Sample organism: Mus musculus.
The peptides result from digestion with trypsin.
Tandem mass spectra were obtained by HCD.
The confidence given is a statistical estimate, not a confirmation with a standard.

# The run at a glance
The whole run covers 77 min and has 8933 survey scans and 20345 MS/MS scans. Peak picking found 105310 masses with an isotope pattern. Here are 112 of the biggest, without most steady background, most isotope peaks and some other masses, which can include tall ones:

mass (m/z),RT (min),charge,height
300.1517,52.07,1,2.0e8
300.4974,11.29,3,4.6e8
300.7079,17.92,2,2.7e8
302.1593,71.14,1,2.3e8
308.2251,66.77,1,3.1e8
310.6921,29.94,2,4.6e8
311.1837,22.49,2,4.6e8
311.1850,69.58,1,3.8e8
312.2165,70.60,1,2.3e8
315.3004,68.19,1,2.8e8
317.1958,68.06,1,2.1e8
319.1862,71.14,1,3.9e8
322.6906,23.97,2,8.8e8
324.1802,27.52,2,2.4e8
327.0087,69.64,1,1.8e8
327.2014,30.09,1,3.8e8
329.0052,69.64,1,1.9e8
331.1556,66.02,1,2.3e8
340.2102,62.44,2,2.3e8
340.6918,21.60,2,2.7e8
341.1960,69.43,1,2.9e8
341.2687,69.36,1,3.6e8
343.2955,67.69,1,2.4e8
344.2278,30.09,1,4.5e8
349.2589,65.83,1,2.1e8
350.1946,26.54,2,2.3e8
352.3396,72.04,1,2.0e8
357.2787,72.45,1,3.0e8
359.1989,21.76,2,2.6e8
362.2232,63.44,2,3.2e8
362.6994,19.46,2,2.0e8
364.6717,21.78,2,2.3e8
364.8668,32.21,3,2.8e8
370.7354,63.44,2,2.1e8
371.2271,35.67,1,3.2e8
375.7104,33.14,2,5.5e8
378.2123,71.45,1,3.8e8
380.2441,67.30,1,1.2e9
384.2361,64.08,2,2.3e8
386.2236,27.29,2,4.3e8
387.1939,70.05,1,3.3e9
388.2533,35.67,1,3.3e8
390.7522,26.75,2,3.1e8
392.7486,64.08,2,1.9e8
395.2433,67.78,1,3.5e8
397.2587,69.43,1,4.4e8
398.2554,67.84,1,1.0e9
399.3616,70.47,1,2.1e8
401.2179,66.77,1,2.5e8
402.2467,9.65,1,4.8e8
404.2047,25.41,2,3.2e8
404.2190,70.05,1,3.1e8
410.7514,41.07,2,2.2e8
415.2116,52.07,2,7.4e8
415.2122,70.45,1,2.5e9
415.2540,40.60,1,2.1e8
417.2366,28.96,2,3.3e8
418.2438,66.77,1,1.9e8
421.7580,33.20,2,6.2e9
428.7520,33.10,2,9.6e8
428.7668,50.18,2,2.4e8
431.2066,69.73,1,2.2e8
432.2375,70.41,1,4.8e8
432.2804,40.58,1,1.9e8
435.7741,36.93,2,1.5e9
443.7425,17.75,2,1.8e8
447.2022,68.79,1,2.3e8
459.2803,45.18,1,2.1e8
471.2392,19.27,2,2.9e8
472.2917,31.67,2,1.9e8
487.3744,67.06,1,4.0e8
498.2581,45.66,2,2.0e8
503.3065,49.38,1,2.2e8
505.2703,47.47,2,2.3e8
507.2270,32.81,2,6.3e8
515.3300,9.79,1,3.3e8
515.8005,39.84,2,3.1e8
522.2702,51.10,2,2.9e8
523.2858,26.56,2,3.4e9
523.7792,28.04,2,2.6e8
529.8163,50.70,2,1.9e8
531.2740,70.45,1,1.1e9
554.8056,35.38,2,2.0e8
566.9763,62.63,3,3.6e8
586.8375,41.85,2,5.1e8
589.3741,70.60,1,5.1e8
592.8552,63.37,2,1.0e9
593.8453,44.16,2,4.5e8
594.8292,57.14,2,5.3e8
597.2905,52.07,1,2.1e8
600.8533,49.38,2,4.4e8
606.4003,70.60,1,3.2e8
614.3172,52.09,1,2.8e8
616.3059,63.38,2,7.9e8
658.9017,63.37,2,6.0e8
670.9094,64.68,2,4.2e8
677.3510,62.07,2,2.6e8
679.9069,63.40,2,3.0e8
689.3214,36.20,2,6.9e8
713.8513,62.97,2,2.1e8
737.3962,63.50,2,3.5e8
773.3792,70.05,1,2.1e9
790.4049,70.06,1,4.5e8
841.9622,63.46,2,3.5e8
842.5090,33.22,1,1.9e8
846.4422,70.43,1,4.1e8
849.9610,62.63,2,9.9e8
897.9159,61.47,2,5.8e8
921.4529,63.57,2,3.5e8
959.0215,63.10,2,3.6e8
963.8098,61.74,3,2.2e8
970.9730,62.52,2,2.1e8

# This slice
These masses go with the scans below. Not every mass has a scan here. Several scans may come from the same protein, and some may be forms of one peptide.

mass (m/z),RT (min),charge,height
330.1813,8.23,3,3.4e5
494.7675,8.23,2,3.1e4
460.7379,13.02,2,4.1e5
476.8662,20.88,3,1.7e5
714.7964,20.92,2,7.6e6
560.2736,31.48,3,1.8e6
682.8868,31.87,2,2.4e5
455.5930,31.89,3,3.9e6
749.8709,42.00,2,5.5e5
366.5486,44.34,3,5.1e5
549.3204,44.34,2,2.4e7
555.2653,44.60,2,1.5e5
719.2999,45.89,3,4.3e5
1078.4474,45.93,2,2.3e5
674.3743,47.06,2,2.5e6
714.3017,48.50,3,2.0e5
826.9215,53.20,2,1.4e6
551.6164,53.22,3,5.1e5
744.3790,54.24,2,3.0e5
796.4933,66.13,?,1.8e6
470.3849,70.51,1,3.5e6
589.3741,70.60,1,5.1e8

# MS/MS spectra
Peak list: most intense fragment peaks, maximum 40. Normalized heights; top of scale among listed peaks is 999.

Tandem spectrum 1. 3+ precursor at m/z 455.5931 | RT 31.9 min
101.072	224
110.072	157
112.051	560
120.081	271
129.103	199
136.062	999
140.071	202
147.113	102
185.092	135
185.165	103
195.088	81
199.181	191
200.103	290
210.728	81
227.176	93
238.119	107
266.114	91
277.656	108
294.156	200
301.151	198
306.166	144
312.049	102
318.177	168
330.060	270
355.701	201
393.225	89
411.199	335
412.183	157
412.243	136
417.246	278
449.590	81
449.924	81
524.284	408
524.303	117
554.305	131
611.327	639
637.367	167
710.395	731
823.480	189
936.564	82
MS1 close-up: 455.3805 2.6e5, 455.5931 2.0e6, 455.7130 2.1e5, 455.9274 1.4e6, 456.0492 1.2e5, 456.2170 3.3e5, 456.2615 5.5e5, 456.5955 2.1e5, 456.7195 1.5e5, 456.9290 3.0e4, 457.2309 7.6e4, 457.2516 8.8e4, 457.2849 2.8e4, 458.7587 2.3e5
Hits:
- QTAQLIVGHVGNK [98%]
Source protein: Constitutive coactivator of PPAR-gamma-like protein 2 (Fam120c, Q8C3F2)
Assignments: 710.395: y7, 611.327: y6, 524.284: b5-H2O, 411.199: b4-H2O, 200.103: int. AQ, 417.246: y4, 101.072: a1, 355.701: y7(2+), 294.156: int. VGH, 129.103: y1-H2O, 301.151: b3, 199.181: int. LI-CO, 823.480: y8, 318.177: y3, 637.367: b6-H2O, 412.183: b4-NH3, 110.072: H immonium, 306.166: y6(2+), 412.243: y8(2+), 554.305: y5, 524.303: b10(2+), 277.656: y5(2+), 147.113: y1, 227.176: int. LI, 393.225: int. VGHV, 936.564: y9, 195.088: int. GH, 449.590: parent-H2O(3+), 449.924: parent-H2O(3+)+i

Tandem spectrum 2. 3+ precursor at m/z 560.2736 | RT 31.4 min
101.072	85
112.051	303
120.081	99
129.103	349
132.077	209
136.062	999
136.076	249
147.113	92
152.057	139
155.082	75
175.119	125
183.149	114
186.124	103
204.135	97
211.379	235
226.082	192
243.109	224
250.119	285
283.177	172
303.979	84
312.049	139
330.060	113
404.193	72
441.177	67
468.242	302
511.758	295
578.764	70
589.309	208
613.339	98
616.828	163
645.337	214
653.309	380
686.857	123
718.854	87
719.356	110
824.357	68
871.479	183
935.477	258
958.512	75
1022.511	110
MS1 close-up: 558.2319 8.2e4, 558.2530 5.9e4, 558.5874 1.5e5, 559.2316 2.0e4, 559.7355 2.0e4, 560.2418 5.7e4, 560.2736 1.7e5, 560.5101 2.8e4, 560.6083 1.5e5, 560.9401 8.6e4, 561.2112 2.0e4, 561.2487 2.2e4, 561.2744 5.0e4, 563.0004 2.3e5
Hits:
- NQM[Oxidation]GPISPGKPM[Oxidation]FSR [99%]
Source protein: Constitutive coactivator of PPAR-gamma-like protein 2 (Fam120c, Q8C3F2)
Assignments: 653.309: y5, 468.242: y8(2+), 511.758: y9(2+), 935.477: y8, 243.109: b2, 645.337: y12(2+), 589.309: y5-CH4SO, 226.082: b2-NH3, 871.479: y8-CH4SO, 283.177: int. PGK, 616.828: y11(2+), 175.119: y1, 686.857: y13-CH4SO(2+), 719.356: y13(2+)+i, 1022.511: y9, 120.081: F immonium, 613.339: y12-CH4SO(2+), 718.854: y13(2+), 101.072: Q immonium, 958.512: y9-CH4SO, 824.357: b8-NH3

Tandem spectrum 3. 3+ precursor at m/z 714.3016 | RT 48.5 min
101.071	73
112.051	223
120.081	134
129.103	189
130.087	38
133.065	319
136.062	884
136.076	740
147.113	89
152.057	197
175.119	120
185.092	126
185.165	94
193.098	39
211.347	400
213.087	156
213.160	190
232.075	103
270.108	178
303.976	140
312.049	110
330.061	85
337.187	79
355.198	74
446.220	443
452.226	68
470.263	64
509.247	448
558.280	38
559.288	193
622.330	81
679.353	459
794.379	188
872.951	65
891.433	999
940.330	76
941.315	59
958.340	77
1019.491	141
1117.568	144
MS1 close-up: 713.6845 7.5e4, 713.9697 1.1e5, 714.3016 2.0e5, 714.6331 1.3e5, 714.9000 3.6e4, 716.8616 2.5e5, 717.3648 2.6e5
Hits:
- M[Oxidation]GMGNSYSGGYGAPDGLGGYGR at M+1 [55%]
- MGM[Oxidation]GNSYSGGYGAPDGLGGYGR at M+1 [35%]
Positional isomers that this scan does not fully resolve.
Source protein: Heterogeneous nuclear ribonucleoprotein H3 (Hnrnph3, D3Z3N4)
Assignments for the first candidate: 891.433: y9, 136.076: Y immonium, 679.353: y7, 509.247: y5, 446.220: y9(2+), 794.379: y8, 270.108: int. PDG, 213.087: int. PD, 1019.491: y11, 185.092: int. PD-CO, 175.119: y1, 622.330: y6, 958.340: b10, 940.330: b10-H2O, 452.226: y4, 941.315: b10-NH3

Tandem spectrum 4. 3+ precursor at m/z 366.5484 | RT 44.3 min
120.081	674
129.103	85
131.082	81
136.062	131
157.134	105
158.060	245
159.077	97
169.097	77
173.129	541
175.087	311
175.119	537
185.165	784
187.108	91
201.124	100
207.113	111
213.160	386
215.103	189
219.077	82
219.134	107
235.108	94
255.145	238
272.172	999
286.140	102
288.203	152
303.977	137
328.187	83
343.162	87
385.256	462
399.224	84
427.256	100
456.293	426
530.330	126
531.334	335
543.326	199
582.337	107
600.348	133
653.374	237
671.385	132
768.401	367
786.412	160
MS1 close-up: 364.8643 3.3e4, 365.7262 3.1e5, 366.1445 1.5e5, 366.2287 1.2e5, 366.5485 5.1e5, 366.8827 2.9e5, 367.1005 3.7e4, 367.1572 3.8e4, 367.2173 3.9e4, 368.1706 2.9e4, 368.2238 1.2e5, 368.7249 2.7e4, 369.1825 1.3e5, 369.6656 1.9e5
Hits:
- VLVDAGSALPR [99%]
Source protein: Constitutive coactivator of PPAR-gamma-like protein 2 (Fam120c, Q8C3F2)
Assignments: 272.172: y2, 185.165: a2, 175.119: y1, 385.256: y3, 456.293: y4, 213.160: b2, 768.401: y8-H2O, 255.145: y2-NH3, 653.374: y7-H2O, 543.326: y5, 215.103: int. VD, 786.412: y8, 600.348: y6, 671.385: y7, 582.337: y6-H2O, 286.140: int. VDA, 427.256: b4, 159.077: int. SA, 187.108: int. VD-CO, 343.162: int. VDAG, 399.224: int. LVDA, 328.187: int. LVD, 131.082: int. SA-CO

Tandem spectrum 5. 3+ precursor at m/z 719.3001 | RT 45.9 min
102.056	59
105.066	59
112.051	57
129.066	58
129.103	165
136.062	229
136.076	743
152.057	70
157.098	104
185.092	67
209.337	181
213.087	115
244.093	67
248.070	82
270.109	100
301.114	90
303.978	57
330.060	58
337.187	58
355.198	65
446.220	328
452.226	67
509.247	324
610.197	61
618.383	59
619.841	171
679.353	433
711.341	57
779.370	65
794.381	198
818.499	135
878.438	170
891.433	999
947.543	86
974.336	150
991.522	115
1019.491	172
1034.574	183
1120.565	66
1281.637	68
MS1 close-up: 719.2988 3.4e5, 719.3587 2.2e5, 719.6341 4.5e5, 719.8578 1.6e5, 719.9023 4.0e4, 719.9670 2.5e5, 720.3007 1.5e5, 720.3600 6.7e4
Hits:
- M[Oxidation]GM[Oxidation]GNSYSGGYGAPDGLGGYGR [90%]
Source protein: Heterogeneous nuclear ribonucleoprotein H3 (Hnrnph3, D3Z3N4)
Assignments: 891.433: y9, 136.076: Y immonium, 679.353: y7, 446.220: y9(2+), 509.247: y5, 794.381: y8, 1019.491: y11, 974.336: b10, 213.087: int. PD, 270.109: int. PDG, 185.092: int. PD-CO, 452.226: y4, 610.197: b6, 129.066: int. GA

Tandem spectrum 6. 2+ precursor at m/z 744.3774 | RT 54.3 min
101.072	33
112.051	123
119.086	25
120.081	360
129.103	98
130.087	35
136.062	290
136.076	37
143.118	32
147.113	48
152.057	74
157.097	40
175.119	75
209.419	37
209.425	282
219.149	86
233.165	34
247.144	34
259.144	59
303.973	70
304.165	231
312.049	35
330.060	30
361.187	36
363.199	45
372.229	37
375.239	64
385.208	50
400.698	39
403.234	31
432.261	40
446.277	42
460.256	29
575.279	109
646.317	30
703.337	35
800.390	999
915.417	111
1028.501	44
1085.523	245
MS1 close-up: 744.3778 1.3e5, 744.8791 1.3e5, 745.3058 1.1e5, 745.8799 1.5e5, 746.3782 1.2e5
Hits:
- VGFVGLDPGAPDSTR [99%]
Source protein: Potassium voltage-gated channel subfamily KQT member 2 (Kcnq2, Q9Z351)
Assignments: 800.390: y8, 120.081: F immonium, 1085.523: y11, 304.165: b3, 915.417: y9, 575.279: y5, 129.103: a2, 219.149: int. FV-CO, 175.119: y1, 375.239: a4, 385.208: int. VGLD, 363.199: y3, 1028.501: y10, 432.261: a5, 157.097: b2, 400.698: y8(2+), 361.187: int. GFVG, 703.337: y7, 247.144: int. FV, 403.234: b4, 646.317: y6, 460.256: b5

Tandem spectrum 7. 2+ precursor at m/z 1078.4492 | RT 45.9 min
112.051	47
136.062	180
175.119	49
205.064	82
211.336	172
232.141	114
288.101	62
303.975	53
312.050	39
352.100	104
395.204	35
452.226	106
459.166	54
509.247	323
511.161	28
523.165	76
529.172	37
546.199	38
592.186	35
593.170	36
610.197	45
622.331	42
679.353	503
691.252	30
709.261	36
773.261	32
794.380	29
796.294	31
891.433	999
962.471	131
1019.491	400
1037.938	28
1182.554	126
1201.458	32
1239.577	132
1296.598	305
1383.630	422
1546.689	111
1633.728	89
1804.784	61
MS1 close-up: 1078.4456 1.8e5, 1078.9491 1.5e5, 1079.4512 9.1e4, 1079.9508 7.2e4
Same neutral mass as scan 5, in a different charge state and at about the same time. Recurring here: scan 5's b6, y4, y5, y7, y8, y9 and y11.
Hits:
- M[Oxidation]GM[Oxidation]GNSYSGGYGAPDGLGGYGR [99%]
Source protein: Heterogeneous nuclear ribonucleoprotein H3 (Hnrnph3, D3Z3N4)
Assignments: 891.433: y9, 679.353: y7, 1383.630: y15, 1019.491: y11, 509.247: y5, 1296.598: y14, 1239.577: y13, 962.471: y10, 1182.554: y12, 232.141: y2, 1546.689: y16, 452.226: y4, 352.100: b3, 1633.728: y17, 205.064: b2, 523.165: b5, 288.101: b3-CH4SO, 1804.784: y19, 459.166: b5-CH4SO, 175.119: y1, 610.197: b6, 622.331: y6, 546.199: b6-CH4SO, 593.170: b6-NH3, 709.261: b7-CH4SO, 592.186: b6-H2O, 395.204: y3, 773.261: b7, 1201.458: b13-CH4SO, 796.294: b8-CH4SO, 794.380: y8

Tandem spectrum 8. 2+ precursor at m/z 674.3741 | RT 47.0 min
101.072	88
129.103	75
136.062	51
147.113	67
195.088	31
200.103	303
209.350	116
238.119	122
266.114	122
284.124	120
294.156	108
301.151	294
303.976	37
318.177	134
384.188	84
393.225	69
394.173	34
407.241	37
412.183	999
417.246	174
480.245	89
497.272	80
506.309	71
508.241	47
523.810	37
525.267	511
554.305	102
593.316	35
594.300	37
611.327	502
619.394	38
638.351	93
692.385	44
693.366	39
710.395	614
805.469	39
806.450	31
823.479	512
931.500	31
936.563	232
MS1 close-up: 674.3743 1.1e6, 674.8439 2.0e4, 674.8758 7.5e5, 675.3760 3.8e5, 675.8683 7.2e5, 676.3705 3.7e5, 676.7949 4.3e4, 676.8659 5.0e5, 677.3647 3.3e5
Relative to scan 1, the neutral mass is about 17.02 Da lighter. Recurring here: scan 1's y1, y3, y4, y5, y6, y7, y8 and y9. Moved by the same mass: that scan's b3 to 284.124.
Hits:
- [Gln->pyro-Glu]-QTAQLIVGHVGNK [99%]
Source protein: Constitutive coactivator of PPAR-gamma-like protein 2 (Fam120c, Q8C3F2)
Assignments: 412.183: b4, 710.395: y7, 823.479: y8, 525.267: b5, 611.327: y6, 200.103: int. AQ, 301.151: y3-NH3, 936.563: y9, 417.246: y4, 318.177: y3, 266.114: b3-H2O, 284.124: b3, 294.156: int. VGH, 554.305: y5, 638.351: b6, 101.072: Q immonium, 384.188: a4, 497.272: a5, 129.103: y1-H2O, 393.225: int. VGHV, 147.113: y1, 508.241: b5-NH3, 693.366: y7-NH3, 407.241: int. IVGH, 594.300: y6-NH3, 394.173: b4-H2O, 931.500: b9, 806.450: y8-NH3, 195.088: int. GH

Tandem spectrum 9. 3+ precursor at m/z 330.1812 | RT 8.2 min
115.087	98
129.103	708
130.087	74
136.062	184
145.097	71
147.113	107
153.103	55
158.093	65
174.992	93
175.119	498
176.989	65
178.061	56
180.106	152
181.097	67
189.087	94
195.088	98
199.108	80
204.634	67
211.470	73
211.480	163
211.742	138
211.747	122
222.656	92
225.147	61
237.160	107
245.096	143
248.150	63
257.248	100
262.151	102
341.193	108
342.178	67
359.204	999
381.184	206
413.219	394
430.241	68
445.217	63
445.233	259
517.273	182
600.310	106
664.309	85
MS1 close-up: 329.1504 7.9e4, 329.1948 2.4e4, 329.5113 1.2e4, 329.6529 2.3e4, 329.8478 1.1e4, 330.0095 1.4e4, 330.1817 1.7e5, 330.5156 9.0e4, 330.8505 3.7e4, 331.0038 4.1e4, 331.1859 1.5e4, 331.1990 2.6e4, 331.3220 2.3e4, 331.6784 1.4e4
Hits:
- VKPM[Oxidation]SAPSR [99%]
Source protein: Microtubule-associated protein 4 (Map4, P27546)
Assignments: 359.204: y3, 175.119: y1, 413.219: y4-NH3, 445.233: y8(2+), 381.184: y7(2+), 517.273: y5, 180.106: y3(2+), 245.096: int. PM[Oxidation], 341.193: y3-H2O, 600.310: y6-CH4SO, 262.151: y2, 664.309: y6, 430.241: y4, 342.178: y3-NH3, 158.093: y1-NH3

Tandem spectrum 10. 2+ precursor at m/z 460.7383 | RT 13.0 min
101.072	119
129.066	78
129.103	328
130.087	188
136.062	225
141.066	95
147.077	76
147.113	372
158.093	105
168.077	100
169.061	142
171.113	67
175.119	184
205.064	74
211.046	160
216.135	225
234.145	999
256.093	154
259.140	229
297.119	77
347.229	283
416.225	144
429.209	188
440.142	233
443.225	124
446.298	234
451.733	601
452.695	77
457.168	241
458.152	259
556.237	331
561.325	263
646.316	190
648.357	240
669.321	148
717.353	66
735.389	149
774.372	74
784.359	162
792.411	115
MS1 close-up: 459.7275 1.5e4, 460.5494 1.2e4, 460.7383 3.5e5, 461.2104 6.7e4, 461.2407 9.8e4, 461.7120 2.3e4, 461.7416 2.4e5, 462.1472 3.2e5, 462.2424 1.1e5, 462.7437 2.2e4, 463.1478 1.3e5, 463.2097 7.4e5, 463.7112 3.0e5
Hits:
- QGSSDVISK [99%]
Source protein: Constitutive coactivator of PPAR-gamma-like protein 2 (Fam120c, Q8C3F2)
Assignments: 234.145: y2, 451.733: parent-H2O(2+), 147.113: y1, 556.237: b6-H2O, 129.103: y1-H2O, 347.229: y3, 561.325: y5, 458.152: b5-NH3, 457.168: b5-H2O, 648.357: y6, 446.298: y4, 216.135: y2-H2O, 130.087: y1-NH3, 256.093: b3-NH3, 735.389: y7, 669.321: b7-H2O, 169.061: b2-NH3, 101.072: a1, 792.411: y8, 158.093: a2, 168.077: b2-H2O

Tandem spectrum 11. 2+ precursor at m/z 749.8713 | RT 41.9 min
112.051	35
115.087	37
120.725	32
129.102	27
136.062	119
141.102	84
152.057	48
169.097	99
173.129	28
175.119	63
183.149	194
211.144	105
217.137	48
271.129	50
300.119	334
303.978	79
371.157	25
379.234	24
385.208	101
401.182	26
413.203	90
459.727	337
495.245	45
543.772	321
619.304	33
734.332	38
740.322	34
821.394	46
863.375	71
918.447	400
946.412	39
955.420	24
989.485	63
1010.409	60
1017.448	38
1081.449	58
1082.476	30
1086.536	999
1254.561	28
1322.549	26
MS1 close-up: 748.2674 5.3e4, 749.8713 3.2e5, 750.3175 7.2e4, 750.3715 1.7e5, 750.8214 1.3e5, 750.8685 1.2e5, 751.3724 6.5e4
Hits:
- SDPLPAPSQC[Carbamidomethyl]ALSR [90%]
Source protein: Constitutive coactivator of PPAR-gamma-like protein 2 (Fam120c, Q8C3F2)
Assignments: 1086.536: y10, 918.447: y8, 459.727: y8(2+), 300.119: b3, 543.772: y10(2+), 183.149: int. PL-CO, 211.144: int. PL, 385.208: a4, 169.097: int. PA, 413.203: b4, 141.102: int. PA-CO, 989.485: y9, 175.119: y1, 821.394: y7, 495.245: y9(2+), 379.234: int. PLPA

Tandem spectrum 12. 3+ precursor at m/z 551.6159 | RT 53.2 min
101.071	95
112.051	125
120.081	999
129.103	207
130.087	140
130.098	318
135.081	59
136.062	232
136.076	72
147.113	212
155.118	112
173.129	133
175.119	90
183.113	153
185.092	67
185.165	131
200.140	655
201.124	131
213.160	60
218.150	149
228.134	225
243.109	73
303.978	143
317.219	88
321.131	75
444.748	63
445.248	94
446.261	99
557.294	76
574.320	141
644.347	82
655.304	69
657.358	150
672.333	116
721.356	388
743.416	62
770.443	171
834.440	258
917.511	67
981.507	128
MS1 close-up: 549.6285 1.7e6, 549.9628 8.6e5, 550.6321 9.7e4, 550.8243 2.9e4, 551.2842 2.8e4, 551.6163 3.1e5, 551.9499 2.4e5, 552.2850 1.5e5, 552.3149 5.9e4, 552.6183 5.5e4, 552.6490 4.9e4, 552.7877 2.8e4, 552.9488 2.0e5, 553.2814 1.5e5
Hits:
- NLTTNQFLM[Oxidation]QEVAK [99%]
Source protein: Constitutive coactivator of PPAR-gamma-like protein 2 (Fam120c, Q8C3F2)
Assignments: 120.081: F immonium, 200.140: a2, 721.356: y6, 834.440: y7, 228.134: b2, 147.113: y1, 129.103: y1-H2O, 770.443: y7-CH4SO, 657.358: y6-CH4SO, 218.150: y2, 574.320: y5, 130.087: y1-NH3, 201.124: y2-NH3, 981.507: y8, 672.333: b6, 446.261: y4, 101.071: Q immonium, 317.219: y3, 557.294: y5-NH3, 243.109: int. NQ, 655.304: b6-NH3, 917.511: y8-CH4SO

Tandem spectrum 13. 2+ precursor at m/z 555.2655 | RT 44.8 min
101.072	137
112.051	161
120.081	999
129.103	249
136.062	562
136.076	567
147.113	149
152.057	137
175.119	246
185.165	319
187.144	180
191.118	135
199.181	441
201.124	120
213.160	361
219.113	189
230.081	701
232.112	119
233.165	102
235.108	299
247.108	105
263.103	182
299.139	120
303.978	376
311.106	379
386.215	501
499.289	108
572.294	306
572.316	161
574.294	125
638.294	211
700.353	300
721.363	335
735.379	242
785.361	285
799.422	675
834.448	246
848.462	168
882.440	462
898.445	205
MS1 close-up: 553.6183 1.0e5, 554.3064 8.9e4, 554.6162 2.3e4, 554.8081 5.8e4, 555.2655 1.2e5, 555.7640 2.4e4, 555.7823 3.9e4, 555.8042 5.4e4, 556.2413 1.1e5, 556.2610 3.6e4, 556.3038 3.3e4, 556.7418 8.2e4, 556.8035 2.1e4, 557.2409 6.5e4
Hits:
- YM[Oxidation]VQWPGGR [99%]
Source protein: Constitutive coactivator of PPAR-gamma-like protein 2 (Fam120c, Q8C3F2)
Assignments: 799.422: y7, 136.076: Y immonium, 386.215: y4, 311.106: b2, 572.294: y5, 700.353: y6, 175.119: y1, 101.072: Q immonium, 247.108: b2-CH4SO

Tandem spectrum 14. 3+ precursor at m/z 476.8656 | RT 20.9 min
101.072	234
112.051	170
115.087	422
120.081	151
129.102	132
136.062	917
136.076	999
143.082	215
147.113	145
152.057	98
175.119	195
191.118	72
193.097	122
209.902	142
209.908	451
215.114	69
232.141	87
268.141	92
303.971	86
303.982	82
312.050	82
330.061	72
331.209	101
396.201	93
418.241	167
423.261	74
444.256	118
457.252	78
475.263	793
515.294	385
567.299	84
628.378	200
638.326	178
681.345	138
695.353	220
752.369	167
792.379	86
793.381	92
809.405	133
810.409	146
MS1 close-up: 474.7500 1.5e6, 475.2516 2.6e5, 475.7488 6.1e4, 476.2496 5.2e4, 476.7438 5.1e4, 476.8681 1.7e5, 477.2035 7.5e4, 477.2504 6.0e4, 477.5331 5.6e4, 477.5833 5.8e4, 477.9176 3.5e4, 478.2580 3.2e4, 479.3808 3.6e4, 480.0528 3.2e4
Hits:
- DGM[Oxidation]DNQGGYGSVGR [99%]
Source protein: Heterogeneous nuclear ribonucleoprotein H3 (Hnrnph3, D3Z3N4)
Assignments: 136.076: Y immonium, 475.263: y5, 101.072: Q immonium, 695.353: y7, 175.119: y1, 638.326: y6, 418.241: y4, 752.369: y8, 331.209: y3, 232.141: y2, 457.252: y5-H2O, 215.114: y2-NH3

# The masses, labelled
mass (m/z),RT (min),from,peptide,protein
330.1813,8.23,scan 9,VKPM[Oxidation]SAPSR,Map4
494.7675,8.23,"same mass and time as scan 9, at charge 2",VKPM[Oxidation]SAPSR,Map4
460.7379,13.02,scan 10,QGSSDVISK,Fam120c
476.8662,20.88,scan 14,DGM[Oxidation]DNQGGYGSVGR,Hnrnph3
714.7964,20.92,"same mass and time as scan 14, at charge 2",DGM[Oxidation]DNQGGYGSVGR,Hnrnph3
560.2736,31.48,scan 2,NQM[Oxidation]GPISPGKPM[Oxidation]FSR,Fam120c
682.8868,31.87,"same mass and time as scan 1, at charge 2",QTAQLIVGHVGNK,Fam120c
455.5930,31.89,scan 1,QTAQLIVGHVGNK,Fam120c
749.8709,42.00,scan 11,SDPLPAPSQC[Carbamidomethyl]ALSR,Fam120c
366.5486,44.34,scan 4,VLVDAGSALPR,Fam120c
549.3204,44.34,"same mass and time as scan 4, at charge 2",VLVDAGSALPR,Fam120c
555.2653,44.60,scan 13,YM[Oxidation]VQWPGGR,Fam120c
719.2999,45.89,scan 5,M[Oxidation]GM[Oxidation]GNSYSGGYGAPDGLGGYGR,Hnrnph3
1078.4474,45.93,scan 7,M[Oxidation]GM[Oxidation]GNSYSGGYGAPDGLGGYGR,Hnrnph3
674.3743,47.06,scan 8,[Gln->pyro-Glu]-QTAQLIVGHVGNK,Fam120c
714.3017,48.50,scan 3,M[Oxidation]GMGNSYSGGYGAPDGLGGYGR at M+1 (site uncertain),Hnrnph3
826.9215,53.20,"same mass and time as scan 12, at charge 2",NLTTNQFLM[Oxidation]QEVAK,Fam120c
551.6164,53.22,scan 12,NLTTNQFLM[Oxidation]QEVAK,Fam120c
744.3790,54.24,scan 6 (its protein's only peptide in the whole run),VGFVGLDPGAPDSTR,Kcnq2 (rests on one peptide)
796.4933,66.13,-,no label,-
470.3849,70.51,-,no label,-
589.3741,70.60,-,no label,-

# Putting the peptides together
- Scans 1, 2, 4, 8, 10, 11, 12 and 13: 7 peptides of Constitutive coactivator of PPAR-gamma-like protein 2 (Fam120c, Q8C3F2). These scans cover residues 114-124, 188-200, 282-295, 430-444, 767-775, 1007-1015 and 1041-1054 of its 1091 residues.
- Scans 3, 5, 7 and 14: 2 peptides of Heterogeneous nuclear ribonucleoprotein H3 (Hnrnph3, D3Z3N4). These scans cover residues 288-323 of its 346 residues.